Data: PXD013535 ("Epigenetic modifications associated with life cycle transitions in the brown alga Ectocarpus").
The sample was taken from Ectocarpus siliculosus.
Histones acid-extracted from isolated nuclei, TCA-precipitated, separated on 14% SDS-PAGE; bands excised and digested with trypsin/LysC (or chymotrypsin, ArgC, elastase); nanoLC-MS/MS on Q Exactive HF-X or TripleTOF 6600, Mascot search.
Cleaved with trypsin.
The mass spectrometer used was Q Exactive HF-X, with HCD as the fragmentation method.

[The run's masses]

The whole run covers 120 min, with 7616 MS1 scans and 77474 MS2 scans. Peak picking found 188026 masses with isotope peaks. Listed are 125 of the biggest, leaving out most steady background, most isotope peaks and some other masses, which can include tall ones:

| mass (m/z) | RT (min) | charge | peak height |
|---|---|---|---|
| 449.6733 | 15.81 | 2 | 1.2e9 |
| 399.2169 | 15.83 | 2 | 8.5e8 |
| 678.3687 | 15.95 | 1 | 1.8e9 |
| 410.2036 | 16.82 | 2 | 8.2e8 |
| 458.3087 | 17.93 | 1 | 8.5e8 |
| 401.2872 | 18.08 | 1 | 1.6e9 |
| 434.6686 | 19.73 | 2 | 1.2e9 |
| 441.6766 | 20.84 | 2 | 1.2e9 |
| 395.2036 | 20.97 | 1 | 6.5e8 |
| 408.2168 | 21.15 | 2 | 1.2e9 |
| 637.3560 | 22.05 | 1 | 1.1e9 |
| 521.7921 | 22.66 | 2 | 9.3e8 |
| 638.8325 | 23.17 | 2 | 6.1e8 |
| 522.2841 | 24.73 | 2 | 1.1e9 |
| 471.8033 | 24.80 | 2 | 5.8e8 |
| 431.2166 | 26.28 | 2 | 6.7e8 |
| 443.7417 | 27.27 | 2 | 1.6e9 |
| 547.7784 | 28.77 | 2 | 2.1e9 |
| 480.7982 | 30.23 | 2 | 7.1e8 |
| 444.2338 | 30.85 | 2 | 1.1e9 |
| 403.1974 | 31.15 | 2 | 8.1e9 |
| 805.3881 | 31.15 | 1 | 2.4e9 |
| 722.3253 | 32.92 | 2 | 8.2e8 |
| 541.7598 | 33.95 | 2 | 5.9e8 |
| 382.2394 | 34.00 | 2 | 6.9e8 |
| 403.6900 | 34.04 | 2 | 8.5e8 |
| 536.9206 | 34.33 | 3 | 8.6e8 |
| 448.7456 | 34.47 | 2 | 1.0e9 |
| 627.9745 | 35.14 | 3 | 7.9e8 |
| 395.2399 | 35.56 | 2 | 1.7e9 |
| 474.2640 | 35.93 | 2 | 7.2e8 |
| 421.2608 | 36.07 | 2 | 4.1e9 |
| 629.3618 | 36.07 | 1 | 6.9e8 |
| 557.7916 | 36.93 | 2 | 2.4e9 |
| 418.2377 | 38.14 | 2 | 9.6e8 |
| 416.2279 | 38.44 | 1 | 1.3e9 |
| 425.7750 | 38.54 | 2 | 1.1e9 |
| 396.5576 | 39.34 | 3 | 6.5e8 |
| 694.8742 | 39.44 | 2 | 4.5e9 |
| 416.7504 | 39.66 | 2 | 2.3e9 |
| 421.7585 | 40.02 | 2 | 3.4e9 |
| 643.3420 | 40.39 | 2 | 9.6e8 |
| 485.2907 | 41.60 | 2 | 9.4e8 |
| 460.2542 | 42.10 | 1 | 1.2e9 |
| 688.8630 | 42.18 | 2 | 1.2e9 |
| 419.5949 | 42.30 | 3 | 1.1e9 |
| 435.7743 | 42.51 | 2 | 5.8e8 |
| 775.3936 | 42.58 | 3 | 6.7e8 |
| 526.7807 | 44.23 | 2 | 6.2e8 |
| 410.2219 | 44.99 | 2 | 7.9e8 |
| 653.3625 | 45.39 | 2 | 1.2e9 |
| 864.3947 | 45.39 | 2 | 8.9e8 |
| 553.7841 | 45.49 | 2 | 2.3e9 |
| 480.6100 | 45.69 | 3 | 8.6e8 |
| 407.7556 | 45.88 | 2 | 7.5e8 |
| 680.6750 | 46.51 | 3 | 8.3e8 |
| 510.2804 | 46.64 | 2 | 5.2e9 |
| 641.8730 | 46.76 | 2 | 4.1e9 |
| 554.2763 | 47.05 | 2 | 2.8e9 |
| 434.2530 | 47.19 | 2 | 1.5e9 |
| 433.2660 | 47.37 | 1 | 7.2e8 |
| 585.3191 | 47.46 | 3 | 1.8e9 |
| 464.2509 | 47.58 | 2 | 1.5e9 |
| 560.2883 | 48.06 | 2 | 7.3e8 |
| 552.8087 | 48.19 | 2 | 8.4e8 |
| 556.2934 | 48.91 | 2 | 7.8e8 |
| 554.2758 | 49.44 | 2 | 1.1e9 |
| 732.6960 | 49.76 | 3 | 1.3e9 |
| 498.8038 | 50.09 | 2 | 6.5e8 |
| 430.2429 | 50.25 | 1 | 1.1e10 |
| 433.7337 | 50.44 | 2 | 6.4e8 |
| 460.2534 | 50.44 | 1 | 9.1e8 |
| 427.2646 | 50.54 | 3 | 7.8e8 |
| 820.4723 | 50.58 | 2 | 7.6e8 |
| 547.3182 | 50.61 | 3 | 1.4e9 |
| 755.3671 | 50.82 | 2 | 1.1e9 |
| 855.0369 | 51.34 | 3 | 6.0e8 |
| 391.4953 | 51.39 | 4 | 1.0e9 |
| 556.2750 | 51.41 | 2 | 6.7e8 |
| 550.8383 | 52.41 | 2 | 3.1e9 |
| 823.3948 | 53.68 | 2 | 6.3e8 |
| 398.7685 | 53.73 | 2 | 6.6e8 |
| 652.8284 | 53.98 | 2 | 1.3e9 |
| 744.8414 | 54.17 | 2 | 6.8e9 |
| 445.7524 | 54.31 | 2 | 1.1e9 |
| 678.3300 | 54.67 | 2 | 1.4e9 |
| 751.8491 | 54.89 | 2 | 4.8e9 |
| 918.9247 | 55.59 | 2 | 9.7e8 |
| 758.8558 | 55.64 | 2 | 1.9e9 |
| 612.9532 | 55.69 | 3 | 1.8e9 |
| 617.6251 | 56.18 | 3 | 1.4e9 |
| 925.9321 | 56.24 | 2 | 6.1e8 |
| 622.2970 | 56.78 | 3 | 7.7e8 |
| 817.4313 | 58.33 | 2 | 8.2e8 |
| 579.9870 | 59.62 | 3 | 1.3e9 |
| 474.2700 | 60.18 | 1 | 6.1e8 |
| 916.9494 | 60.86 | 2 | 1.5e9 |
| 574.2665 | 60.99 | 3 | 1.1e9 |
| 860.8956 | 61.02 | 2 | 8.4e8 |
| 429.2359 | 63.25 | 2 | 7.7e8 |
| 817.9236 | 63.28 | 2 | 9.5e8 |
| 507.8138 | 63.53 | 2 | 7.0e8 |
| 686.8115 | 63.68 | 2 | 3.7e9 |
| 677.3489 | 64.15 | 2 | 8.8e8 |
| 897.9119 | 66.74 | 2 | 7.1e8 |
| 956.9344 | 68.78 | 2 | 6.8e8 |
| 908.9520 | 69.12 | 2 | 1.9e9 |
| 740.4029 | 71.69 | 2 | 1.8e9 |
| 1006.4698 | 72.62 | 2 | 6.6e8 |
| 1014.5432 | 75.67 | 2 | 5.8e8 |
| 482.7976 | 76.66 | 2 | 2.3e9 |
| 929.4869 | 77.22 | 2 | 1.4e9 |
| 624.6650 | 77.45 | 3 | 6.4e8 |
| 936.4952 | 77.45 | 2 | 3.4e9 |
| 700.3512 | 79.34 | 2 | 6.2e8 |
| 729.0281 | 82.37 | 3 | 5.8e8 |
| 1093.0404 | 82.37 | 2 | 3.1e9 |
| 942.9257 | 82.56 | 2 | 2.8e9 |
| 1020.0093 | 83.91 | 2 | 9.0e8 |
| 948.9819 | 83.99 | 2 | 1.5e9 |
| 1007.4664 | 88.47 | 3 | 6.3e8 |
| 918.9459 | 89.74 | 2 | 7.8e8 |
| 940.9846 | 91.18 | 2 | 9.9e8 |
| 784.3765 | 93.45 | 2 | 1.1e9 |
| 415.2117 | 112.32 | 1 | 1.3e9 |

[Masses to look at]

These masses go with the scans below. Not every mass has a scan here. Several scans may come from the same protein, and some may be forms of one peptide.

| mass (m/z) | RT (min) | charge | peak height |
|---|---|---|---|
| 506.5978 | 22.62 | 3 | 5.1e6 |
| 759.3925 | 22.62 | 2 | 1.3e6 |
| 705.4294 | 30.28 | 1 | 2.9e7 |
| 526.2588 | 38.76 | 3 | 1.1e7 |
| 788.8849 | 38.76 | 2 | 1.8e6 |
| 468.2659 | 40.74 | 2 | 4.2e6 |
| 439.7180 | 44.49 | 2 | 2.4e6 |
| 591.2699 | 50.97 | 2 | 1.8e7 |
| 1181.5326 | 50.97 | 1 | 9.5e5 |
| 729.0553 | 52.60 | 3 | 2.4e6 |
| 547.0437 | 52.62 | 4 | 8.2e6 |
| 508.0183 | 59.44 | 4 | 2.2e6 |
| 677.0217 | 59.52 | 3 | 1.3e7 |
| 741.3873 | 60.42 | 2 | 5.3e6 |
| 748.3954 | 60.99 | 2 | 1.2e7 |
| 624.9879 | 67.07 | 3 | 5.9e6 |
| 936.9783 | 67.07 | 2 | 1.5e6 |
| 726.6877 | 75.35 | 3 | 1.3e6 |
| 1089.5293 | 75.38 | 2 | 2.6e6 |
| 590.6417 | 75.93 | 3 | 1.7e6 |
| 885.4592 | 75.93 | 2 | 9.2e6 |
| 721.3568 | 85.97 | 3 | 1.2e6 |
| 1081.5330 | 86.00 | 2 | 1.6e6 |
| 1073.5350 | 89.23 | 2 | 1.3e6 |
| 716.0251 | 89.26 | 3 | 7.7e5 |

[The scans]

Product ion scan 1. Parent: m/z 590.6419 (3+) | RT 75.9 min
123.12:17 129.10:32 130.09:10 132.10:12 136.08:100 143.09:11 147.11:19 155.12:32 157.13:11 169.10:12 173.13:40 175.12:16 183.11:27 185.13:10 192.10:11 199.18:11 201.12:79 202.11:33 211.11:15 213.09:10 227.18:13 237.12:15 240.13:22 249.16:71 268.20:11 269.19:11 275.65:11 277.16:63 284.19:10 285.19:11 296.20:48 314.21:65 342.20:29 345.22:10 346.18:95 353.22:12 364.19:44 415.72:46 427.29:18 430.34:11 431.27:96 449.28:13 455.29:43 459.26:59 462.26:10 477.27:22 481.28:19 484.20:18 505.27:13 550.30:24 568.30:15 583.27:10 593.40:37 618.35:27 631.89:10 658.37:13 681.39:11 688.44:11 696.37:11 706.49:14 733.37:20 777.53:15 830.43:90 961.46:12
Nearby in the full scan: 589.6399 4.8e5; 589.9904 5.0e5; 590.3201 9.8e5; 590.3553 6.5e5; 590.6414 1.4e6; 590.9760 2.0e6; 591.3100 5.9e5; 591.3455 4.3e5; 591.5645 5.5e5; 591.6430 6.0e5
Sequence: GAPAALQSLMPDGVDVTK - 90%
Marked peaks: 129.10 (y1-18), 130.09 (y1-17), 147.11 (y1), 415.72 (y8^2+), 462.26 (y4), 618.35 (y6), 696.37 (b8), 733.37 (y7), 830.43 (y8), 961.46 (y9)

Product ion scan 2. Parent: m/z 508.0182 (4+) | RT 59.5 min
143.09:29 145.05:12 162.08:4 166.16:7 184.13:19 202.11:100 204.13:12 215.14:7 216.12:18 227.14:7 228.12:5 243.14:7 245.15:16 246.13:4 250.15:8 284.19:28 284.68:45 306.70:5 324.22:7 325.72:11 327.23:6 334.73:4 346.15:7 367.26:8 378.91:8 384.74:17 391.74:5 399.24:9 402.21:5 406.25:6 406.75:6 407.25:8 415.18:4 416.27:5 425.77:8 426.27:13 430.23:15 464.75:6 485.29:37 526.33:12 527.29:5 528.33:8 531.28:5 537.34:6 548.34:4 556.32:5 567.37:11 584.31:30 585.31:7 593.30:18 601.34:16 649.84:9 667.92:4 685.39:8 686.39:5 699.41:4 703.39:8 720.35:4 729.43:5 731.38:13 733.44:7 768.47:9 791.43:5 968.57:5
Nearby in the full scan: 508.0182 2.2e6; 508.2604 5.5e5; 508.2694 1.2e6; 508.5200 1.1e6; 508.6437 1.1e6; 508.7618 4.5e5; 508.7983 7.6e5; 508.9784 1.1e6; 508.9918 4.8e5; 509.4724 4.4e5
Sequence: RLEQGFLGAEHFLTPEGK - 99%
Marked peaks: 204.13 (y2), 399.24 (b3), 430.23 (y4), 464.75 (y8^2+), 527.29 (b4), 531.28 (y5), 556.32 (a5), 584.31 (b5), 593.30 (y11^2+), 649.84 (y12^2+), 703.39 (a6), 731.38 (b6), 791.43 (y7)

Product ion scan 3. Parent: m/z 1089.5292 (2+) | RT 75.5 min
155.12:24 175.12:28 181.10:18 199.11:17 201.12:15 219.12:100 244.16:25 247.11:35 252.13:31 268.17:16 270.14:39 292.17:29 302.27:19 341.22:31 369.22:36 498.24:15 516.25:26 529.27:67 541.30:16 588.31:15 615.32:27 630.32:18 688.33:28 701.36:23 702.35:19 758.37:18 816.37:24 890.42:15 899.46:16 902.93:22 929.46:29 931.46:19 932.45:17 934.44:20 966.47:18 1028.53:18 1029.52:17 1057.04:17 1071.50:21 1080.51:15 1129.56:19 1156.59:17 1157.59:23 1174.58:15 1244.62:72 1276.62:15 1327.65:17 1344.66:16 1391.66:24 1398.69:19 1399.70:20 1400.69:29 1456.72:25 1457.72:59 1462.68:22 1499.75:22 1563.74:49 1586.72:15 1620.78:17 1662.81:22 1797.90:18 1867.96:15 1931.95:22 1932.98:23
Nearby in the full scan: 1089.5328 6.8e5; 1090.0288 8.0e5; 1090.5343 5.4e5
Sequence: M[+15.9949]VPTAVTAM[+15.9949]PFLETSYYKP - 90%
Marked peaks: 219.12 (a2), 244.16 (y2), 247.11 (b2), 252.13 (int(PTA-18)), 270.14 (int(PTA)), 369.22 (int(VPTA)), 498.24 (b5-18), 516.25 (b5), 541.30 (int(PTAVTA)), 615.32 (b6), 758.37 (y6), 934.44 (b9), 966.47 (y17^2+), 1080.51 (p-18^2+), 1129.56 (y9-18), 1244.62 (y10), 1327.65 (y11-64), 1391.66 (y11), 1398.69 (y12-64), 1462.68 (y12), 1499.75 (y13-64), 1563.74 (y13), 1662.81 (y14), 1931.95 (y17)

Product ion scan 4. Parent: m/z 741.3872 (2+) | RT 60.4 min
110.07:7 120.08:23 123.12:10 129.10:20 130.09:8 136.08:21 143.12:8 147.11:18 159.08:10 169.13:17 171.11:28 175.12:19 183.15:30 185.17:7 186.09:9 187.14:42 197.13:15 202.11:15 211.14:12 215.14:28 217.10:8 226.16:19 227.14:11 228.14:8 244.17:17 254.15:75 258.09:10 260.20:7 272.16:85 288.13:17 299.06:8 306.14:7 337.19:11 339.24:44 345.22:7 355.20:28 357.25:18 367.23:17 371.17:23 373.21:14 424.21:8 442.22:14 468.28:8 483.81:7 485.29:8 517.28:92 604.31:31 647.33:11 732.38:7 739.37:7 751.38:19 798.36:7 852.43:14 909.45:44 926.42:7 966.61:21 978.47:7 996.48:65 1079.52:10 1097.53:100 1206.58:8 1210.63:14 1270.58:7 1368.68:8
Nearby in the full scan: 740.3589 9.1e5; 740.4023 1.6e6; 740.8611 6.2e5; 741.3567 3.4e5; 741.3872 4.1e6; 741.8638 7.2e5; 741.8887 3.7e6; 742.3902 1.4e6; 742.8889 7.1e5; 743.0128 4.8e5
Sequence: IGTITSGTFSPC[+57.0215]LK - 99%
Marked peaks: 120.08 (imm(F)), 129.10 (y1-18), 130.09 (y1-17), 143.12 (a2), 147.11 (y1), 159.08 (int(GT)), 171.11 (b2), 187.14 (int(TI-28)), 197.13 (int(TI-18)), 215.14 (int(TI)), 244.17 (a3), 254.15 (b3-18), 260.20 (y2), 272.16 (b3), 288.13 (int(GTF-18)), 306.14 (int(GTF)), 367.23 (b4-18), 371.17 (int(PC[+57.0215]L)), 373.21 (int(GTIT)), 468.28 (b5-18), 517.28 (y4), 604.31 (y5), 647.33 (y12-18^2+), 732.38 (p-18^2+), 751.38 (y6), 852.43 (y7), 909.45 (y8), 978.47 (y9-18), 996.48 (y9), 1079.52 (y10-18), 1097.53 (y10), 1210.63 (y11), 1368.68 (y13)

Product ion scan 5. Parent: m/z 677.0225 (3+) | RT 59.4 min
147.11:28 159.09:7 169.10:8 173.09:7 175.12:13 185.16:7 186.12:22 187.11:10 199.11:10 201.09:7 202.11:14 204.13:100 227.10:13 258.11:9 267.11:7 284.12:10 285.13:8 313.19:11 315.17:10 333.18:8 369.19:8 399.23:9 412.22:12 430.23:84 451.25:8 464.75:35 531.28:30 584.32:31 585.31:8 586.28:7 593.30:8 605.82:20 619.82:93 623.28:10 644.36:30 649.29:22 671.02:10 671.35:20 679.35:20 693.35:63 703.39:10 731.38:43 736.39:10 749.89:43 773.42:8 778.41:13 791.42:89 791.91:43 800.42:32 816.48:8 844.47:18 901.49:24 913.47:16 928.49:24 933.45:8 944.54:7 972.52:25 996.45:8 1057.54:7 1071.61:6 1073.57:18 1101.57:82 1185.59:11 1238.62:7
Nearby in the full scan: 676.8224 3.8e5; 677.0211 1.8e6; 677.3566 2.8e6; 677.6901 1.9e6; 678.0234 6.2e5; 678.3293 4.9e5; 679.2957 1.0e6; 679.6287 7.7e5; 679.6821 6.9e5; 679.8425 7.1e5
Same neutral mass as scan 2, in a different charge state and at about the same time. Shared peaks include that scan's b3, b5, b6, y2, y4, y5, y8^2+ and y11^2+.
Sequence: RLEQGFLGAEHFLTPEGK - 99%
Marked peaks: 147.11 (y1), 173.09 (int(AE-28)), 186.12 (y2-18), 187.11 (y2-17), 199.11 (int(TP)), 201.09 (int(AE)), 204.13 (y2), 227.10 (int(PE)), 258.11 (int(EQ)), 267.11 (int(EH)), 284.12 (int(PEG)), 285.13 (int(HF)), 315.17 (y3-18), 333.18 (y3), 399.23 (b3), 412.22 (y4-18), 430.23 (y4), 451.25 (b8^2+), 464.75 (y8^2+), 531.28 (y5), 584.32 (b5), 593.30 (y11^2+), 619.82 (b11^2+), 644.36 (y6), 693.35 (b12^2+), 703.39 (a6), 731.38 (b6), 749.89 (b13^2+), 773.42 (y7-18), 800.42 (b14^2+), 816.48 (a7), 844.47 (b7), 901.49 (b8), 913.47 (b16^2+), 928.49 (y8), 944.54 (a9), 972.52 (b9), 1057.54 (y9), 1073.57 (a10), 1101.57 (b10), 1185.59 (y11), 1238.62 (b11)

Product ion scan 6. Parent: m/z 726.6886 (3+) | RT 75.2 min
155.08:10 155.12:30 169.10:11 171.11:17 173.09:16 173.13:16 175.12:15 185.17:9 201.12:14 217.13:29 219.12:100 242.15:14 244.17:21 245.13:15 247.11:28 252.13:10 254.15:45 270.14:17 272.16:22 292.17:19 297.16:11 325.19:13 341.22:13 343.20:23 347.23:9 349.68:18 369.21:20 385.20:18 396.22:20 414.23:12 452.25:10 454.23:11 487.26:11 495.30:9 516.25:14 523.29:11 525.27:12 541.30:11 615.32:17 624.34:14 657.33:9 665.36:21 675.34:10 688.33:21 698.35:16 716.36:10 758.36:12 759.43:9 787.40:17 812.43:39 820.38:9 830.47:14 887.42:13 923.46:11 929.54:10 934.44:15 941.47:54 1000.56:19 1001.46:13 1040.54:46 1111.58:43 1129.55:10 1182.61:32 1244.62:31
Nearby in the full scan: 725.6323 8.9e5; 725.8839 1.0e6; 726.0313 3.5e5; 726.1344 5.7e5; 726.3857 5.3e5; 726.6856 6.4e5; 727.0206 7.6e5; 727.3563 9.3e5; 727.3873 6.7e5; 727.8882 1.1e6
The same neutral mass as scan 3, at another charge and at about the same time. Shared peaks include that scan's b2, b5, b6, b9, y2, y6 and y10.
Sequence: M[+15.9949]VPTAVTAM[+15.9949]PFLETSYYKP - 99%
Marked peaks: 219.12 (a2), 244.17 (y2), 247.11 (b2), 252.13 (int(PTA-18)), 270.14 (int(PTA)), 369.21 (int(VPTA)), 452.25 (b5-64), 516.25 (b5), 541.30 (int(PTAVTA)), 615.32 (b6), 657.33 (y5), 675.34 (int(PFLETS)), 698.35 (b7-18), 716.36 (b7), 758.36 (y6), 787.40 (b8), 887.42 (y7), 934.44 (b9), 1129.55 (y9-18), 1244.62 (y10)
Probable co-eluting peptide: ATVAAVEFGNFSLK (2+), giving 173.09 (b2), 272.16 (b3), 343.20 (b4), 347.23 (y3), 414.23 (b5), 665.36 (y6), 812.43 (y7), 941.47 (y8), 1040.54 (y9), 1111.58 (y10), 1182.61 (y11)

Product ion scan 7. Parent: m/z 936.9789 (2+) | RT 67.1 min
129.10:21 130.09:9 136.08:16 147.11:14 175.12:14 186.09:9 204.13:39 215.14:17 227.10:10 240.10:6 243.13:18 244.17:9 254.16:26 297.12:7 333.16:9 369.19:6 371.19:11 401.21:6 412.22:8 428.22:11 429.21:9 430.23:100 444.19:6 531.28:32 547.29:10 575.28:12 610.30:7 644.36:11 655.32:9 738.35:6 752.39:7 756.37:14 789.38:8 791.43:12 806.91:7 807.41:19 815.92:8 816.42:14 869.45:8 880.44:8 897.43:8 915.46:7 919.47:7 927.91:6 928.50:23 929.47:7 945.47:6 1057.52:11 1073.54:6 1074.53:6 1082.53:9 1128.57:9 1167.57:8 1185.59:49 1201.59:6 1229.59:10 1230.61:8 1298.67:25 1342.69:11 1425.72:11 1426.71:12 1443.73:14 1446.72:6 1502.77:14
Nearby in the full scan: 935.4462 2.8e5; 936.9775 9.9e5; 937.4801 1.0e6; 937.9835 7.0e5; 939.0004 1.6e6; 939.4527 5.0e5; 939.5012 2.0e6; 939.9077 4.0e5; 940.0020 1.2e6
Compared with scan 2, the neutral mass is about 156.10 Da lighter. Recurring here: scan 2's y2, y4, y5 and y7. Shifted by that mass: that scan's b3 to 243.13 (b2 here), b4 to 371.19 (b3 here), b5 to 428.22 (b4 here), b6 to 575.28 (b5 here).
Sequence: LEQGFLGAEHFLTPEGK - 99%
Marked peaks: 129.10 (y1-18), 130.09 (y1-17), 147.11 (y1), 186.09 (int(QG)), 204.13 (y2), 215.14 (a2), 227.10 (int(PE)), 243.13 (b2), 333.16 (int(QGF)), 371.19 (b3), 412.22 (y4-18), 428.22 (b4), 430.23 (y4), 531.28 (y5), 547.29 (a5), 575.28 (b5), 644.36 (y6), 791.43 (y7), 806.91 (y15-18^2+), 807.41 (y15-17^2+), 815.92 (y15^2+), 816.42 (b8), 880.44 (y16^2+), 928.50 (y8), 945.47 (b9), 1057.52 (y9), 1082.53 (b10), 1128.57 (y10), 1167.57 (y11-18), 1185.59 (y11), 1229.59 (b11), 1298.67 (y12), 1342.69 (b12), 1425.72 (b13-18), 1426.71 (b13-17), 1443.73 (b13), 1502.77 (y14)

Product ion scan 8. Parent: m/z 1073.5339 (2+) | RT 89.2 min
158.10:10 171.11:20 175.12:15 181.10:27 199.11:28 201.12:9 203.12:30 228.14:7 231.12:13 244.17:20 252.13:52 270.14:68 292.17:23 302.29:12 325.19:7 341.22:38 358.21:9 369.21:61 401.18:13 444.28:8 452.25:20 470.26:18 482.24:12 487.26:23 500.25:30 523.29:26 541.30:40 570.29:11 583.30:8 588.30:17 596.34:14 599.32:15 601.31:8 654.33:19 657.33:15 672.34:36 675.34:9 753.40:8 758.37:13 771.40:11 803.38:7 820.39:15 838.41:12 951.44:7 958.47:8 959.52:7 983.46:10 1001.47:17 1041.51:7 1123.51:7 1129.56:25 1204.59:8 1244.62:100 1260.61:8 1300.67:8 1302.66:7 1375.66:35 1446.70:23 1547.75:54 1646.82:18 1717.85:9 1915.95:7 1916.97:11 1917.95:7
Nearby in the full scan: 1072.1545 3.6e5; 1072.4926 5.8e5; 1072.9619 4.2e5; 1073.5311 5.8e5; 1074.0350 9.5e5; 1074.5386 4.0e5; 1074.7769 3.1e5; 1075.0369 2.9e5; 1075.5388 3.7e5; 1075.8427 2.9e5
Compared with scan 3, the neutral mass is about 31.99 Da lighter. Shared peaks include scan 3's y2, y6 and y10.
Sequence: MVPTAVTAMPFLETSYYKP - 99%
Marked peaks: 203.12 (a2), 231.12 (b2), 244.17 (y2), 252.13 (int(PTA-18)), 270.14 (int(PTA)), 358.21 (int(PFL)), 369.21 (int(VPTA)), 470.26 (int(PTAVT)), 482.24 (b5-18), 487.26 (int(PFLE)), 500.25 (b5), 541.30 (int(PTAVTA)), 570.29 (y4), 588.30 (int(PFLET)), 599.32 (b6), 657.33 (y5), 675.34 (int(PFLETS)), 753.40 (b8-18), 758.37 (y6), 771.40 (b8), 958.47 (y17^2+), 1129.56 (y9-18), 1244.62 (y10), 1375.66 (y11), 1446.70 (y12), 1547.75 (y13), 1646.82 (y14), 1717.85 (y15), 1915.95 (y17), 1916.97 (y17 13C)

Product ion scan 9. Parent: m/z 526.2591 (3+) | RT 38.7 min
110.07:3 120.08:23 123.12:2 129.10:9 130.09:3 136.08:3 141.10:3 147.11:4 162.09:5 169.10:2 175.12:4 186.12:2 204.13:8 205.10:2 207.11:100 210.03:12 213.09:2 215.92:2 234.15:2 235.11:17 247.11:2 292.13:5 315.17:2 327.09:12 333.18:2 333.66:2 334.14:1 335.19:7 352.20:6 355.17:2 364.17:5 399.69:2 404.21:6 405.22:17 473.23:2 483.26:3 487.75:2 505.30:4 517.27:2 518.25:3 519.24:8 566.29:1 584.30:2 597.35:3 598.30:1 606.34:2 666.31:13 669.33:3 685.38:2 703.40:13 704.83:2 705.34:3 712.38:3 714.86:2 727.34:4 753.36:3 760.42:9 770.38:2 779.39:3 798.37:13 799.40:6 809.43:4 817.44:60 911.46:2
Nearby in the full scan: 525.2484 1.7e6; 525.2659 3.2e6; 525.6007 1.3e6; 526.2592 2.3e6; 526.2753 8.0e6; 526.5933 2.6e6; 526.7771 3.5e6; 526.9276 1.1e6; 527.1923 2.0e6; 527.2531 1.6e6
Sequence: APARDGTEIFDAEGK - 99%
Marked peaks: 120.08 (imm(F)), 129.10 (y1-18), 130.09 (y1-17), 141.10 (a2), 147.11 (y1), 169.10 (b2), 186.12 (y2-18), 204.13 (y2), 315.17 (y3-18), 333.18 (y3), 333.66 (y6^2+), 334.14 (int(FDA)), 399.69 (b8^2+), 404.21 (y4), 519.24 (y5), 598.30 (int(PARDGT)), 666.31 (y6), 669.33 (b7), 704.83 (y13^2+), 705.34 (y13^2+ 13C), 753.36 (y14^2+), 770.38 (a8), 779.39 (y7), 798.37 (b8), 911.46 (b9)

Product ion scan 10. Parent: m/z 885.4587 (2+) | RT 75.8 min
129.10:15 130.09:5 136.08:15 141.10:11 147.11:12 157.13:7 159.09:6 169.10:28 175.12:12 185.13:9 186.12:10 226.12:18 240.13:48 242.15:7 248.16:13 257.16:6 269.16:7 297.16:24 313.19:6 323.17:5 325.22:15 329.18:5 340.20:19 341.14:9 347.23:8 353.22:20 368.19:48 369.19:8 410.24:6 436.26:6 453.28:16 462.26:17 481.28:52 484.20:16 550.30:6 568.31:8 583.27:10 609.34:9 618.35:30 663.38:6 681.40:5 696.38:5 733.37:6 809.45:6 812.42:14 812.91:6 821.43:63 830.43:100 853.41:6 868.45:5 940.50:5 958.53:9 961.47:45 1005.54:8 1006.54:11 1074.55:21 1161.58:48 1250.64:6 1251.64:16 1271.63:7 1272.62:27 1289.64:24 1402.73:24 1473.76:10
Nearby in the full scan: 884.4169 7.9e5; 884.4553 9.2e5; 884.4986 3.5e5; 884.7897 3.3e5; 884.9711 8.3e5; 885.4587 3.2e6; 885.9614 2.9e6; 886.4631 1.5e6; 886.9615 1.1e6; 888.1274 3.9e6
Same neutral mass as scan 1, at another charge and at about the same time. Shared peaks include scan 1's y1, y4, y6, y7, y8 and y9.
Sequence: GAPAALQSLMPDGVDVTK - 99%
Marked peaks: 129.10 (y1-18), 130.09 (y1-17), 141.10 (int(AP-28)), 147.11 (y1), 157.13 (int(AL-28)), 169.10 (int(AP)), 185.13 (int(AL)), 226.12 (b3), 240.13 (int(APA)), 242.15 (int(LQ)), 248.16 (y2), 269.16 (a4), 297.16 (b4), 313.19 (int(ALQ)), 329.18 (int(LQS)), 340.20 (a5), 347.23 (y3), 353.22 (int(PAAL)), 368.19 (b5), 453.28 (a6), 462.26 (y4), 481.28 (b6), 484.20 (int(PDGVD)), 568.31 (int(PAALQS)), 583.27 (int(PDGVDV)), 609.34 (b7), 618.35 (y6), 733.37 (y7), 809.45 (b9), 812.42 (y8-18), 812.91 (y16-17^2+), 821.43 (y16^2+), 830.43 (y8), 940.50 (b10), 961.47 (y9), 1074.55 (y10), 1161.58 (y11), 1271.63 (y12-18), 1272.62 (y12-17), 1289.64 (y12), 1402.73 (y13), 1473.76 (y14)

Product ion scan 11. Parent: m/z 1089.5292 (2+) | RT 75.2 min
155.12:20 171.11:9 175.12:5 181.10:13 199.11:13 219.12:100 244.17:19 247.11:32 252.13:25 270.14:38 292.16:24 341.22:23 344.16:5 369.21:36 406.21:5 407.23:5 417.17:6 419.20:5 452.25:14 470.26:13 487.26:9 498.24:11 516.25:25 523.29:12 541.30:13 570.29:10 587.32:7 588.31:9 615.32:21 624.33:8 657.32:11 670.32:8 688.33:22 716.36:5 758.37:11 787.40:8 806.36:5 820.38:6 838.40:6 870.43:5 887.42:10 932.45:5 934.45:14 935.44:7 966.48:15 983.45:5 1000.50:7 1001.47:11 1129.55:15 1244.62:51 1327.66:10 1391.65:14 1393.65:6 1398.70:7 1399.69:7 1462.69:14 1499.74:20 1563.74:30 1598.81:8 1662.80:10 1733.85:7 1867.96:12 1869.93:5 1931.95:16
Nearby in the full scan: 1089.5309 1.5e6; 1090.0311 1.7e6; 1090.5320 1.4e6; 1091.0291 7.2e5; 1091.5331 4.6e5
Same precursor as scan 3 and at about the same time. The peaks in common include scan 3's y6, y10, y11, y12, y13, y14, y17 and y17^2+.
Sequence: M[+15.9949]VPTAVTAM[+15.9949]PFLETSYYKP - 99%
Marked peaks: 171.11 (int(AV)), 181.10 (int(PT-18)), 199.11 (int(PT)), 219.12 (a2), 244.17 (y2), 247.11 (b2), 252.13 (int(PTA-18)), 270.14 (int(PTA)), 292.16 (int(YK)), 344.16 (b3), 369.21 (int(VPTA)), 407.23 (y3), 419.20 (int(VTAM[+15.9949])), 452.25 (b5-64), 470.26 (int(PTAVT)), 487.26 (int(PFLE)), 498.24 (b5-18), 516.25 (b5), 541.30 (int(PTAVTA)), 570.29 (y4), 587.32 (a6), 588.31 (int(PFLET)), 615.32 (b6), 657.32 (y5), 716.36 (b7), 758.37 (y6), 787.40 (b8), 887.42 (y7), 966.48 (y17^2+), 1000.50 (y8), 1129.55 (y9-18), 1244.62 (y10), 1327.66 (y11-64), 1391.65 (y11), 1462.69 (y12), 1499.74 (y13-64), 1563.74 (y13), 1598.81 (y14-64), 1662.80 (y14), 1733.85 (y15), 1931.95 (y17)

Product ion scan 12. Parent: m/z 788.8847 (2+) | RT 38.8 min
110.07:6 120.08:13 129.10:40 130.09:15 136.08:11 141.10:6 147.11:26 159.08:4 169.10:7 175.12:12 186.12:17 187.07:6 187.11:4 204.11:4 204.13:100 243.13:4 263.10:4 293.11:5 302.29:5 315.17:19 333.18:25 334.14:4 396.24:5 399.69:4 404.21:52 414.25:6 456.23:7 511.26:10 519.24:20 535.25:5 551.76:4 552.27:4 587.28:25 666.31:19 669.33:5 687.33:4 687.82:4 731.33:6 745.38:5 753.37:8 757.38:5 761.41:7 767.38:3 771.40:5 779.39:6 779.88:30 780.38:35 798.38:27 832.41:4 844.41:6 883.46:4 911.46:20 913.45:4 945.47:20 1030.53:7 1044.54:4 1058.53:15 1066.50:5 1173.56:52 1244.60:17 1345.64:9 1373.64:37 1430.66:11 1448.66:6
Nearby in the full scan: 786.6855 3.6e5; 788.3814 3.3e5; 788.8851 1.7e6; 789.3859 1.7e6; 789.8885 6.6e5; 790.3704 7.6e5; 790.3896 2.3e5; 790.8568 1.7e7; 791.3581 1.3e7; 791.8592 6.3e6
Same neutral mass as scan 9, at another charge and at about the same time. Recurring here: that scan's y1, y2, y3, y4, y5, y6, y7 and y14^2+.
Sequence: APARDGTEIFDAEGK - 99%
Marked peaks: 120.08 (imm(F)), 129.10 (y1-18), 130.09 (y1-17), 141.10 (a2), 147.11 (y1), 159.08 (int(GT)), 169.10 (b2), 186.12 (y2-18), 187.07 (int(DA)), 187.11 (y2-17), 204.13 (y2), 243.13 (int(EI)), 263.10 (int(FD)), 315.17 (y3-18), 333.18 (y3), 334.14 (int(FDA)), 396.24 (b4), 399.69 (b8^2+), 404.21 (y4), 456.23 (b9^2+), 511.26 (b5), 519.24 (y5), 587.28 (b11^2+), 666.31 (y6), 669.33 (b7), 687.33 (b13^2+), 753.37 (y14^2+), 779.39 (y7), 779.88 (p-18^2+), 780.38 (p-17^2+), 798.38 (b8), 883.46 (a9), 911.46 (b9), 1058.53 (b10), 1066.50 (y10), 1173.56 (b11), 1244.60 (b12), 1345.64 (a13), 1373.64 (b13), 1430.66 (b14)

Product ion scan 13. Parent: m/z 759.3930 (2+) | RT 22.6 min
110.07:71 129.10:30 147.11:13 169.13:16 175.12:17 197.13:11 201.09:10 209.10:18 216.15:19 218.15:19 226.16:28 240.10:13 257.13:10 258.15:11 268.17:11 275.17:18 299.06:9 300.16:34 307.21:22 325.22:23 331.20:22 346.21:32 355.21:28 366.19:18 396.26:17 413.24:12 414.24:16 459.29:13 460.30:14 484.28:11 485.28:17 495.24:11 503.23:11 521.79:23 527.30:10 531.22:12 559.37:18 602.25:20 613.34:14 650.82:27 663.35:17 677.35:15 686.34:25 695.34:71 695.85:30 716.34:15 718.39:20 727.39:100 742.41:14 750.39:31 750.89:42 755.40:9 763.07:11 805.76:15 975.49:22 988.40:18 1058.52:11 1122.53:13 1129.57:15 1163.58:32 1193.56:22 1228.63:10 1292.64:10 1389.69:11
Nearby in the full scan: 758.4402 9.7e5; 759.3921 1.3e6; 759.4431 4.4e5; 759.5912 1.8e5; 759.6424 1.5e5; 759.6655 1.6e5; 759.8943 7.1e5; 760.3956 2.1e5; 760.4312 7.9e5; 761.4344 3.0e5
Sequence: KPVAM[+15.9949]GYVETAHAK - 99%
Marked peaks: 110.07 (imm(H)), 129.10 (y1-18), 147.11 (y1), 169.13 (int(PV-28)), 197.13 (int(PV)), 209.10 (int(AH)), 218.15 (y2), 226.16 (b2), 268.17 (int(PVA)), 307.21 (b3-18), 325.22 (b3), 355.21 (y3), 396.26 (b4), 527.30 (y5), 650.82 (b12^2+), 686.34 (b13^2+), 695.34 (y13^2+), 727.39 (p-64^2+), 750.39 (p-18^2+), 750.89 (p-17^2+), 755.40 (y7), 975.49 (y9), 1058.52 (y10-64), 1122.53 (y10), 1129.57 (y11-64), 1163.58 (b11), 1193.56 (y11), 1228.63 (y12-64), 1292.64 (y12), 1389.69 (y13)

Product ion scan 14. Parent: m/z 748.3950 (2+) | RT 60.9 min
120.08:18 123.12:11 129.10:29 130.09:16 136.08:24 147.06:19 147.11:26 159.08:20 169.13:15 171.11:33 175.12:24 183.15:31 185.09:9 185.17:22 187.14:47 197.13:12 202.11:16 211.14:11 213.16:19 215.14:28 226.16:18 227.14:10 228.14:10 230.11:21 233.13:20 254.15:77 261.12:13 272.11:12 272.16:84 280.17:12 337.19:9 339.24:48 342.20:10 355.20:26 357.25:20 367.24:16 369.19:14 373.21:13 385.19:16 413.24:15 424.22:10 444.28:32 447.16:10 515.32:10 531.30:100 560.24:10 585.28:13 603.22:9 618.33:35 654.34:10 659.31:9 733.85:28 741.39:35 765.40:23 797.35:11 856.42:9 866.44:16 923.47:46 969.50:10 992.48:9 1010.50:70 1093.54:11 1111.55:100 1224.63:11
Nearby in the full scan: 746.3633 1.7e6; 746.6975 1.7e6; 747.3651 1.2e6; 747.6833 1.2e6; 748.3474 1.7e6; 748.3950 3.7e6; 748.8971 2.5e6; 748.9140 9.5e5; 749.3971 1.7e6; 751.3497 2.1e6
Relative to scan 4, the neutral mass is about 14.02 Da heavier. Recurring here: scan 4's b2, b3 and y1. Shifted by that mass: scan 4's y4 to 531.30, y5 to 618.33, y6 to 765.40, y7 to 866.44, y8 to 923.47.
Sequence: IGTITSGTFSPC[+71.0371]LK - 70%
Marked peaks: 120.08 (imm(F)), 129.10 (y1-18), 130.09 (y1-17), 147.11 (y1), 159.08 (int(GT)), 171.11 (b2), 185.09 (int(SP)), 187.14 (int(TI-28)), 197.13 (int(TI-18)), 215.14 (int(TI)), 254.15 (b3-18), 272.16 (b3), 367.24 (b4-18), 373.21 (int(GTIT)), 385.19 (int(PC[+71.0371]L)), 531.30 (y4), 618.33 (y5), 654.34 (y12-18^2+), 765.40 (y6), 866.44 (y7), 923.47 (y8), 992.48 (y9-18), 1010.50 (y9), 1093.54 (y10-18), 1111.55 (y10), 1224.63 (y11)

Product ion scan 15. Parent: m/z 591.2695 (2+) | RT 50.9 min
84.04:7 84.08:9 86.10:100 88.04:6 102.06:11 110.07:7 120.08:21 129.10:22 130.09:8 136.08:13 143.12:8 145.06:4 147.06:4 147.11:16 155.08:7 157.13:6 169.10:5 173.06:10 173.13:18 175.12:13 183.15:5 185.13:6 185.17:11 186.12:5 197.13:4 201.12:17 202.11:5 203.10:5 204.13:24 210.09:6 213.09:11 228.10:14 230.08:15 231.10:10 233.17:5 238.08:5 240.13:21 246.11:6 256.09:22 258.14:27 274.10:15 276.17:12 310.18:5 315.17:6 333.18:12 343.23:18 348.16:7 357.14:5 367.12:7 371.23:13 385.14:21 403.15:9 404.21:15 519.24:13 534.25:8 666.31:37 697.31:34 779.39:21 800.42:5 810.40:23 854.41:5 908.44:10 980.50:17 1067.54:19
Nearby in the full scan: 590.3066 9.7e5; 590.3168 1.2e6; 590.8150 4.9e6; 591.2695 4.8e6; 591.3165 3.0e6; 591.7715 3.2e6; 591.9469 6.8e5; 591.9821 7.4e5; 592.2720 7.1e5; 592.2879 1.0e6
Relative to scan 12, the neutral mass is about 395.23 Da lighter. Shared peaks include that scan's y1, y2, y3, y4, y5, y6 and y7. Shifted by that mass: scan 12's b7 to 274.10 (b3 here), b8 to 403.15 (b4 here).
Sequence: DGTEIFDAEGK - 99%
Marked peaks: 84.04 (imm(E-18)), 84.08 (imm(K-17)), 86.10 (imm(L/I)), 88.04 (a1), 102.06 (imm(E)), 120.08 (imm(F)), 129.10 (y1-18), 130.09 (y1-17), 145.06 (a2), 147.11 (y1), 173.06 (b2), 186.12 (y2-18), 203.10 (int(TE-28)), 204.13 (y2), 213.09 (int(TE-18)), 231.10 (int(TE)), 246.11 (a3), 256.09 (b3-18), 274.10 (b3), 315.17 (y3-18), 333.18 (y3), 385.14 (b4-18), 403.15 (b4), 404.21 (y4), 519.24 (y5), 666.31 (y6), 779.39 (y7), 908.44 (y8)
Probable co-eluting peptide: ISGLIYEETR (2+), giving 175.12 (y1), 201.12 (b2), 258.14 (b3), 276.17 (y2), 371.23 (b4), 534.25 (y4), 697.31 (y5), 810.40 (y6), 980.50 (y8), 1067.54 (y9)

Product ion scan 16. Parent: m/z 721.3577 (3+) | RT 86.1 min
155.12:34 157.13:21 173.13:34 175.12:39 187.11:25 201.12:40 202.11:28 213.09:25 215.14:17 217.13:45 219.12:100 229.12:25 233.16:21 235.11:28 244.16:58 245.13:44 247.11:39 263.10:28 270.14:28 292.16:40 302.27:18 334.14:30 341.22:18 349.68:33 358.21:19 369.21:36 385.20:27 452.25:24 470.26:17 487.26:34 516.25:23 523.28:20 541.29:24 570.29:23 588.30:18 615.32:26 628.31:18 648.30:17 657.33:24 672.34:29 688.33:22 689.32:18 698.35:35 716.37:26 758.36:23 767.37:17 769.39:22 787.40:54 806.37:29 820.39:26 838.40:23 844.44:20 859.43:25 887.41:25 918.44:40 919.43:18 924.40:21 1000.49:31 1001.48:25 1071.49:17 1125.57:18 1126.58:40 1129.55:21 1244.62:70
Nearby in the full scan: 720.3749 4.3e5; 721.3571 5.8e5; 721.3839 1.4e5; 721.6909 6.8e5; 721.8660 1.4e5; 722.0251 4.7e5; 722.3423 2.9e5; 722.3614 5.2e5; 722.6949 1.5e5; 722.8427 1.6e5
Against scan 3, this peptide measures about 15.99 Da lighter. The peaks in common include that scan's b2, b5, b6, y2, y6 and y10. Moved by the same mass: scan 3's b9 to 918.44.
Sequence: M[+15.9949]VPTAVTAMPFLETSYYKP - 99%
Marked peaks: 219.12 (a2), 244.16 (y2), 247.11 (b2), 270.14 (int(PTA)), 358.21 (int(PFL)), 369.21 (int(VPTA)), 452.25 (b5-64), 470.26 (int(PTAVT)), 516.25 (b5), 570.29 (y4), 588.30 (int(PFLET)), 615.32 (b6), 657.33 (y5), 688.33 (y11^2+), 698.35 (b7-18), 758.36 (y6), 769.39 (b8-18), 787.40 (b8), 859.43 (y15^2+), 887.41 (y7), 918.44 (b9), 1000.49 (y8), 1129.55 (y9-18), 1244.62 (y10)

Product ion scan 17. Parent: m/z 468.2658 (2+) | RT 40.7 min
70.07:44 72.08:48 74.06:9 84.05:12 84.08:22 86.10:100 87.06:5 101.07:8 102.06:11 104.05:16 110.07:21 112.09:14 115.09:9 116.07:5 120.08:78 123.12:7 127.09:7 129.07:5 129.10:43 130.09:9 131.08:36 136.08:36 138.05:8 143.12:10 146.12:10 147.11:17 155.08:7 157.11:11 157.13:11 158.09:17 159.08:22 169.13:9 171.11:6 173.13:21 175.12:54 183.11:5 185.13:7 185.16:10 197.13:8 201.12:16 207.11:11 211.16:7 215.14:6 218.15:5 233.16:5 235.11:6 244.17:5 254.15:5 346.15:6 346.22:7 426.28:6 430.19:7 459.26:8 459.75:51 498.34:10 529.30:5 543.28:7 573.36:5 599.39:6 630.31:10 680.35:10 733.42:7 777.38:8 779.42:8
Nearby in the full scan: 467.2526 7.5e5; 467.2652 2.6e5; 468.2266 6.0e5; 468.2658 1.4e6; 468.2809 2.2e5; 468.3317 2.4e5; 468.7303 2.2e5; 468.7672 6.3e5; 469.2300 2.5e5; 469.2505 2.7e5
Sequence: RVGIFGMR - 99%
Marked peaks: 72.08 (imm(V)), 86.10 (imm(L/I)), 104.05 (imm(M)), 112.09 (imm(R-17)), 120.08 (imm(F)), 143.12 (int(GI-28)), 157.11 (y1-18), 158.09 (y1-17), 171.11 (int(GI)), 175.12 (y1), 346.15 (y3-17), 426.28 (b4), 459.26 (p-18^2+), 459.75 (p-17^2+), 573.36 (b5), 680.35 (y6), 779.42 (y7)

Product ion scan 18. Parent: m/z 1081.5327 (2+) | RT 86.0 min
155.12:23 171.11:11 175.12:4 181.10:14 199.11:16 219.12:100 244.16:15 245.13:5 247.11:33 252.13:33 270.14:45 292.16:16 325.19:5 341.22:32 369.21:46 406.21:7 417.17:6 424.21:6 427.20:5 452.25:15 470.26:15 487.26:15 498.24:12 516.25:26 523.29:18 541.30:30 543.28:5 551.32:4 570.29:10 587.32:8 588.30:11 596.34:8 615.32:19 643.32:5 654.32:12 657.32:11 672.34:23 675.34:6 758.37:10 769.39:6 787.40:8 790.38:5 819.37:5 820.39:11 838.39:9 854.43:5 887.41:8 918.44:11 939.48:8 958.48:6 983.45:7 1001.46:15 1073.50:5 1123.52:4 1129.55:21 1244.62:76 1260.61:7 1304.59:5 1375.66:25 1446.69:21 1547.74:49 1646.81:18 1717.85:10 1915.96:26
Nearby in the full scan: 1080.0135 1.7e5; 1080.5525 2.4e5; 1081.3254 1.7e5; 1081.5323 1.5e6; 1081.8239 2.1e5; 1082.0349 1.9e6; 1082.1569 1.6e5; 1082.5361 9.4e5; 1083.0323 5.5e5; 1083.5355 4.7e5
The same neutral mass as scan 16, in a different charge state and at about the same time. Shared peaks include scan 16's b8, b9, y2, y4, y5, y6, y7 and y10.
Sequence: M[+15.9949]VPTAVTAMPFLETSYYKP - 99%
Marked peaks: 171.11 (int(AV)), 181.10 (int(PT-18)), 199.11 (int(PT)), 219.12 (a2), 244.16 (y2), 245.13 (int(PF)), 247.11 (b2), 252.13 (int(PTA-18)), 270.14 (int(PTA)), 292.16 (int(YK)), 369.21 (int(VPTA)), 427.20 (b4-18), 452.25 (b5-64), 470.26 (int(PTAVT)), 487.26 (int(PFLE)), 498.24 (b5-18), 516.25 (b5), 541.30 (int(PTAVTA)), 551.32 (b6-64), 570.29 (y4), 587.32 (a6), 588.30 (int(PFLET)), 615.32 (b6), 657.32 (y5), 758.37 (y6), 769.39 (b8-18), 787.40 (b8), 887.41 (y7), 918.44 (b9), 958.48 (y17^2+), 1129.55 (y9-18), 1244.62 (y10), 1375.66 (y11), 1446.69 (y12), 1547.74 (y13), 1646.81 (y14), 1717.85 (y15), 1915.96 (y17)

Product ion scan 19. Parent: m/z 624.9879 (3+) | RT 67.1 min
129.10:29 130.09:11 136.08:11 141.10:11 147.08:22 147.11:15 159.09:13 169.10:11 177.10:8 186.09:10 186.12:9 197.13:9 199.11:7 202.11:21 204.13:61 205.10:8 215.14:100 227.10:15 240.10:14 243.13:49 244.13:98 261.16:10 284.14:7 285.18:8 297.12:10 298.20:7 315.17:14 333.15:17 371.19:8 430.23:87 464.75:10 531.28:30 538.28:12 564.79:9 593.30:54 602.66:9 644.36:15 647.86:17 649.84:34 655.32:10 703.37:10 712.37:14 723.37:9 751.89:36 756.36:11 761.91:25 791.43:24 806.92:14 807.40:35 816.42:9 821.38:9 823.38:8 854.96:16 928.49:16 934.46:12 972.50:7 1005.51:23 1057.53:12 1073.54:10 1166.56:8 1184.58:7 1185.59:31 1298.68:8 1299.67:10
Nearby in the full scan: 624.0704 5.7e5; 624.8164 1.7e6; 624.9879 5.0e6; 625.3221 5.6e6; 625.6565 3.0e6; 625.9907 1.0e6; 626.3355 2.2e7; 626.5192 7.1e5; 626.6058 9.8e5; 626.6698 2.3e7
The same neutral mass as scan 7, at another charge and at about the same time. The peaks in common include scan 7's y4, y5, y6, y7, y8, y9, y11 and y12.
Sequence: LEQGFLGAEHFLTPEGK - 99%
Marked peaks: 129.10 (y1-18), 130.09 (y1-17), 147.11 (y1), 177.10 (int(GF-28)), 186.09 (int(QG)), 186.12 (y2-18), 199.11 (int(TP)), 204.13 (y2), 205.10 (int(GF)), 215.14 (a2), 227.10 (int(PE)), 243.13 (b2), 261.16 (int(FL)), 315.17 (y3-18), 333.15 (int(QGF)), 371.19 (b3), 430.23 (y4), 464.75 (y8^2+), 531.28 (y5), 564.79 (y10^2+), 593.30 (y11^2+), 644.36 (y6), 649.84 (y12^2+), 723.37 (y13^2+), 751.89 (y14^2+), 791.43 (y7), 807.40 (y15-17^2+), 816.42 (b8), 928.49 (y8), 1057.53 (y9), 1185.59 (y11), 1298.68 (y12), 1299.67 (y12 13C)

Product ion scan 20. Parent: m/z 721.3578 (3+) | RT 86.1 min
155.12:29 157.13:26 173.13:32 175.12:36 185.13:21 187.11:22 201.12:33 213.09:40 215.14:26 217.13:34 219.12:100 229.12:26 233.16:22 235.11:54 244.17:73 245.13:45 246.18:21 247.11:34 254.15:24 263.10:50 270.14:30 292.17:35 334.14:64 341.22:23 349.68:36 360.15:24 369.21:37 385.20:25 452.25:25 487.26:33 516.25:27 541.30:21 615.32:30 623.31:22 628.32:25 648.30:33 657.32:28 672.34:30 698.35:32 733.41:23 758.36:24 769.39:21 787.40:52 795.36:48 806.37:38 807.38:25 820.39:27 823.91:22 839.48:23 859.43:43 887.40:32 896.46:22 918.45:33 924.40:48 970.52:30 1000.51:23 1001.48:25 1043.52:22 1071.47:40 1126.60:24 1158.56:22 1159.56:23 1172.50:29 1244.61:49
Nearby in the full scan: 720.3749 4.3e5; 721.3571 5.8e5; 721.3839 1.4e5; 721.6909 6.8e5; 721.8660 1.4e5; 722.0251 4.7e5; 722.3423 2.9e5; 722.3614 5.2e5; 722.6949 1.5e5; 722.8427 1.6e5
The same precursor as scan 16 and at about the same time. The peaks in common include scan 16's b6, b8, b9, y2, y5, y8, y10 and y15^2+.
Sequence: M[+15.9949]VPTAVTAMPFLETSYYKP - 99%
Marked peaks: 219.12 (a2), 244.17 (y2), 247.11 (b2), 270.14 (int(PTA)), 369.21 (int(VPTA)), 452.25 (b5-64), 487.26 (int(PFLE)), 516.25 (b5), 541.30 (int(PTAVTA)), 615.32 (b6), 657.32 (y5), 672.34 (y18^3+), 698.35 (b7-18), 769.39 (b8-18), 787.40 (b8), 823.91 (y14^2+), 859.43 (y15^2+), 918.45 (b9), 1000.51 (y8), 1244.61 (y10)

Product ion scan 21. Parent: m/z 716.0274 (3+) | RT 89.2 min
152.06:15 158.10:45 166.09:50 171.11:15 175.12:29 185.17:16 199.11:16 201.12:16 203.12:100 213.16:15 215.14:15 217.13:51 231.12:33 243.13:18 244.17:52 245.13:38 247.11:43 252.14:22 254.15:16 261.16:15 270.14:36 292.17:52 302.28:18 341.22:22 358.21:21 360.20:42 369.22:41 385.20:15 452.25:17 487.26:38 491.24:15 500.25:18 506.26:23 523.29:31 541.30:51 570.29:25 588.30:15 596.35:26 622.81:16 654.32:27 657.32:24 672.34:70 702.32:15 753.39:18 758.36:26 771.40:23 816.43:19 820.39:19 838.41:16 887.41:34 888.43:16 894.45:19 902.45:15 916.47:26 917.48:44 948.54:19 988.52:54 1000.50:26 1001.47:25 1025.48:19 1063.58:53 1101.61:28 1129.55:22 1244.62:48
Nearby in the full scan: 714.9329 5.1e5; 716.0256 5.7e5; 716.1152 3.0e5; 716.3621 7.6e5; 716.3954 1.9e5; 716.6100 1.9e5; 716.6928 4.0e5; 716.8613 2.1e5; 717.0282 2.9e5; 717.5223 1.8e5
Same neutral mass as scan 8, in a different charge state and at about the same time. Shared peaks include that scan's b2, b5, b8, y2, y4, y5, y6 and y10.
Sequence: MVPTAVTAMPFLETSYYKP - 99%
Marked peaks: 203.12 (a2), 231.12 (b2), 244.17 (y2), 252.14 (int(PTA-18)), 270.14 (int(PTA)), 358.21 (int(PFL)), 500.25 (b5), 541.30 (int(PTAVTA)), 570.29 (y4), 588.30 (int(PFLET)), 622.81 (y10^2+), 657.32 (y5), 753.39 (b8-18), 758.36 (y6), 771.40 (b8), 887.41 (y7), 902.45 (b9), 1000.50 (y8), 1129.55 (y9-18), 1244.62 (y10)

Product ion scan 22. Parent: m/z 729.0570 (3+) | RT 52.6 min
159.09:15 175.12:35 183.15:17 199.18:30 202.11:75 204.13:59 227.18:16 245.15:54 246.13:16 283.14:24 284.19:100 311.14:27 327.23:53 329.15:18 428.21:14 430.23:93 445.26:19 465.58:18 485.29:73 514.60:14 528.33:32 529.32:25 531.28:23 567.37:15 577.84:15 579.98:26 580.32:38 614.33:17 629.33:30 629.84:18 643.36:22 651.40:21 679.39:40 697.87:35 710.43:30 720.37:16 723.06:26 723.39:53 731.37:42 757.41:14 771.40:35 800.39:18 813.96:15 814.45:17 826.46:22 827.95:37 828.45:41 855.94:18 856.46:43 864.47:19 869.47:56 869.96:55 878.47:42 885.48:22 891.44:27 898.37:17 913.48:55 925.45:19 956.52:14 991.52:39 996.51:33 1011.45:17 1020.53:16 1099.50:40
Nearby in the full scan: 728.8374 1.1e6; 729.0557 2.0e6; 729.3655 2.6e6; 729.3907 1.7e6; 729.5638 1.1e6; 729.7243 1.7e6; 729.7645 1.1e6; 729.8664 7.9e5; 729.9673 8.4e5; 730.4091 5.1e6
Relative to scan 5, this peptide measures about 156.10 Da heavier. Shared peaks include scan 5's y2, y4 and y5. Moved by the same mass, divided by the ion's charge: that scan's b11^2+ to 697.87 (b12^2+ here), b12^2+ to 771.40 (b13^2+ here), b13^2+ to 827.95 (b14^2+ here), b14^2+ to 878.47 (b15^2+ here), b16^2+ to 991.52 (b17^2+ here).
Sequence: RRLEQGFLGAEHFLTPEGK - 90%
Marked peaks: 204.13 (y2), 428.21 (int(LEQG)), 430.23 (y4), 531.28 (y5), 697.87 (b12^2+), 723.06 (p-18^3+), 723.39 (p-18^3+ 13C), 771.40 (b13^2+), 827.95 (b14^2+), 828.45 (b14^2+ 13C), 869.47 (b7-18), 869.96 (b15-17^2+), 878.47 (b15^2+), 991.52 (b17^2+)

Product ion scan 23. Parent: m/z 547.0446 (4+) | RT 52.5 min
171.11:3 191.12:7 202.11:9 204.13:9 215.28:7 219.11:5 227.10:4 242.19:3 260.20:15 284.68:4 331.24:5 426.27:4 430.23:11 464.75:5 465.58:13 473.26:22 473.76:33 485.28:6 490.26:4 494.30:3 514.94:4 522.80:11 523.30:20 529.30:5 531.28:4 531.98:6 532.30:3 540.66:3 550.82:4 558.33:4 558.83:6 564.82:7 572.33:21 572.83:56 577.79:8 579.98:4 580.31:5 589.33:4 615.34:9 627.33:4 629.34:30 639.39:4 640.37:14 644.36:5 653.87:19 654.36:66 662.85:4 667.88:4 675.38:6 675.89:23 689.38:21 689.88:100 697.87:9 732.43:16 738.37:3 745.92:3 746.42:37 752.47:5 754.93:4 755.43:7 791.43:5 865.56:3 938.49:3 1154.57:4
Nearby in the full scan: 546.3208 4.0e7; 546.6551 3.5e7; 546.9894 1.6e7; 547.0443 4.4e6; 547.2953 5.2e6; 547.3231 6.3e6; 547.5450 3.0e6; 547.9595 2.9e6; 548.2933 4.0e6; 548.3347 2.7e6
The same neutral mass as scan 22, at another charge and at about the same time. Shared peaks include that scan's b12^2+, y2, y4 and y5.
Sequence: RRLEQGFLGAEHFLTPEGK - 90%
Marked peaks: 204.13 (y2), 430.23 (y4), 464.75 (y8^2+), 465.58 (b12^3+), 529.30 (b9^2+), 531.28 (y5), 564.82 (b10^2+), 627.33 (y6-17), 629.34 (b11^2+), 644.36 (y6), 697.87 (b12^2+), 791.43 (y7)

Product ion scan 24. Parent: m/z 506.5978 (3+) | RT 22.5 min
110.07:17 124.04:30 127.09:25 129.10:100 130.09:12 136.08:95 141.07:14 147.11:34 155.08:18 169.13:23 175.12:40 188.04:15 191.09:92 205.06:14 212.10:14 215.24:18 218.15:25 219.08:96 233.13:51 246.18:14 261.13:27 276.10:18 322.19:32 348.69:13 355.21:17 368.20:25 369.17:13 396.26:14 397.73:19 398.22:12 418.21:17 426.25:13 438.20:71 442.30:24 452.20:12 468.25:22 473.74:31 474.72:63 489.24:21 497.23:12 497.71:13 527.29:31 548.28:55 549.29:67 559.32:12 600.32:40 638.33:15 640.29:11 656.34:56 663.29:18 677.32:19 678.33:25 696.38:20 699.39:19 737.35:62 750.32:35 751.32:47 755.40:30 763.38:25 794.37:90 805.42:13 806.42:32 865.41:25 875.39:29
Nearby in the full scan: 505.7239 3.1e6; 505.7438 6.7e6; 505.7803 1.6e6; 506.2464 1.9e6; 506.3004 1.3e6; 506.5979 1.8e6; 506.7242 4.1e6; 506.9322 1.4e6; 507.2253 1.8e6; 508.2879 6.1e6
Same neutral mass as scan 13, at another charge and at about the same time. Recurring here: that scan's b4, y1, y2, y3, y5 and y7.
Sequence: KPVAM[+15.9949]GYVETAHAK - 99%
Marked peaks: 110.07 (imm(H)), 129.10 (y1-18), 130.09 (y1-17), 136.08 (imm(Y)), 147.11 (y1), 218.15 (y2), 355.21 (y3), 396.26 (b4), 426.25 (y4), 527.29 (y5), 600.32 (b6), 638.33 (y6-18), 656.34 (y6), 755.40 (y7), 763.38 (b7)
Probable co-eluting peptide: M[+15.9949]AGPGDSYAK (2+), giving 219.08 (b2), 276.10 (b3), 468.25 (y4), 737.35 (y7), 794.37 (y8), 865.41 (y9)

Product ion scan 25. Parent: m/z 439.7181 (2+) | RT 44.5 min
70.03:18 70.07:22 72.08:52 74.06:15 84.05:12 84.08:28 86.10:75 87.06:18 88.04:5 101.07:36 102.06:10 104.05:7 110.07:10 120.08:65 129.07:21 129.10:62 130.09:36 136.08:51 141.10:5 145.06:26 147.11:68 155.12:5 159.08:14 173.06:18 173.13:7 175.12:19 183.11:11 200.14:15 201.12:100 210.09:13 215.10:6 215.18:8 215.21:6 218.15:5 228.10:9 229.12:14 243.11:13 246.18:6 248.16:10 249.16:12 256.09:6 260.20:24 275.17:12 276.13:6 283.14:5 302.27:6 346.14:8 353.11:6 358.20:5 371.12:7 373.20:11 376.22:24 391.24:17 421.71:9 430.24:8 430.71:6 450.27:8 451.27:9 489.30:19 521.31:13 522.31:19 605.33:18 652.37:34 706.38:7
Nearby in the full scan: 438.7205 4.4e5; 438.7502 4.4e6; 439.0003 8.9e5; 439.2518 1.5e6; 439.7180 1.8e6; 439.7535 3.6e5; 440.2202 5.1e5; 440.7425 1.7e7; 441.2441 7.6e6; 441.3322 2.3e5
Sequence: N[+0.9840]GTDVMLK - 98%
Marked peaks: 72.08 (imm(V)), 74.06 (imm(T)), 84.08 (imm(K-17)), 86.10 (imm(L/I)), 88.04 (a1), 104.05 (imm(M)), 129.10 (y1-18), 130.09 (y1-17), 145.06 (a2), 147.11 (y1), 173.06 (b2), 256.09 (b3-18), 260.20 (y2), 346.14 (int(DVM)), 371.12 (b4-18), 373.20 (y7-18^2+), 391.24 (y3), 430.71 (p-18^2+), 605.33 (y5), 706.38 (y6)

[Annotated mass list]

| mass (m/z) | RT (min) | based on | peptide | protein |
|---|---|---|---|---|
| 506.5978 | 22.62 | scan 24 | KPVAM[+15.9949]GYVETAHAK | Aminomethyltransferase (D7G1U3) |
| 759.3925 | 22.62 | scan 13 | KPVAM[+15.9949]GYVETAHAK | Aminomethyltransferase (D7G1U3) |
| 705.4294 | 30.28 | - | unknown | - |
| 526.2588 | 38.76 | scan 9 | APARDGTEIFDAEGK | Aminomethyltransferase (D7G1U3) |
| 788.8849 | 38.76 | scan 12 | APARDGTEIFDAEGK | Aminomethyltransferase (D7G1U3) |
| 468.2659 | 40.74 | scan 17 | RVGIFGMR | Aminomethyltransferase (D7G1U3) |
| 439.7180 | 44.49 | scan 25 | N[+0.9840]GTDVMLK | Aminomethyltransferase (D7G1U3) |
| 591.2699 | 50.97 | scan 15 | DGTEIFDAEGK | Aminomethyltransferase (D7G1U3) |
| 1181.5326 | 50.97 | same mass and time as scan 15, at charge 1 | DGTEIFDAEGK | Aminomethyltransferase (D7G1U3) |
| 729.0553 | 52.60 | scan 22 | RRLEQGFLGAEHFLTPEGK | Aminomethyltransferase (D7G1U3) |
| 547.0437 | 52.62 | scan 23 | RRLEQGFLGAEHFLTPEGK | Aminomethyltransferase (D7G1U3) |
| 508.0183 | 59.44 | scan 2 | RLEQGFLGAEHFLTPEGK | Aminomethyltransferase (D7G1U3) |
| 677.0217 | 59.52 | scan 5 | RLEQGFLGAEHFLTPEGK | Aminomethyltransferase (D7G1U3) |
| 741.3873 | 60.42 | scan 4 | IGTITSGTFSPC[+57.0215]LK | Aminomethyltransferase (D7G1U3) |
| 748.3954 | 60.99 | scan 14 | IGTITSGTFSPC[+71.0371]LK (uncertain) | Aminomethyltransferase (D7G1U3), if the peptide is right |
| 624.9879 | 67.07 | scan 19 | LEQGFLGAEHFLTPEGK | Aminomethyltransferase (D7G1U3) |
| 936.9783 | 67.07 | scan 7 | LEQGFLGAEHFLTPEGK | Aminomethyltransferase (D7G1U3) |
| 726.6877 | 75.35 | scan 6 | M[+15.9949]VPTAVTAM[+15.9949]PFLETSYYKP | Aminomethyltransferase (D7G1U3) |
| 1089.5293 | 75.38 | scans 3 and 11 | M[+15.9949]VPTAVTAM[+15.9949]PFLETSYYKP | Aminomethyltransferase (D7G1U3) |
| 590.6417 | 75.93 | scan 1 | GAPAALQSLMPDGVDVTK | Aminomethyltransferase (D7G1U3) |
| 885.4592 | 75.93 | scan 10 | GAPAALQSLMPDGVDVTK | Aminomethyltransferase (D7G1U3) |
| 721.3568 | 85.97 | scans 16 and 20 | M[+15.9949]VPTAVTAMPFLETSYYKP | Aminomethyltransferase (D7G1U3) |
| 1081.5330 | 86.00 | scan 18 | M[+15.9949]VPTAVTAMPFLETSYYKP | Aminomethyltransferase (D7G1U3) |
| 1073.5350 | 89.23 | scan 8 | MVPTAVTAMPFLETSYYKP | Aminomethyltransferase (D7G1U3) |
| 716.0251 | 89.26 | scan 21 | MVPTAVTAMPFLETSYYKP | Aminomethyltransferase (D7G1U3) |

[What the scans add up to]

- Scans 1, 2, 3, 4, 5, 6, 7, 8, 9, 10, 11, 12, 13, 15, 16, 17, 18, 19, 20, 21, 22, 23, 24 and 25: 11 peptides of Aminomethyltransferase (Esi_0046_0033, D7G1U3). These scans cover residues 195-212, 310-328, 336-358, 361-396 and 401-419 of its 419 residues. Scan 14 may belong here too.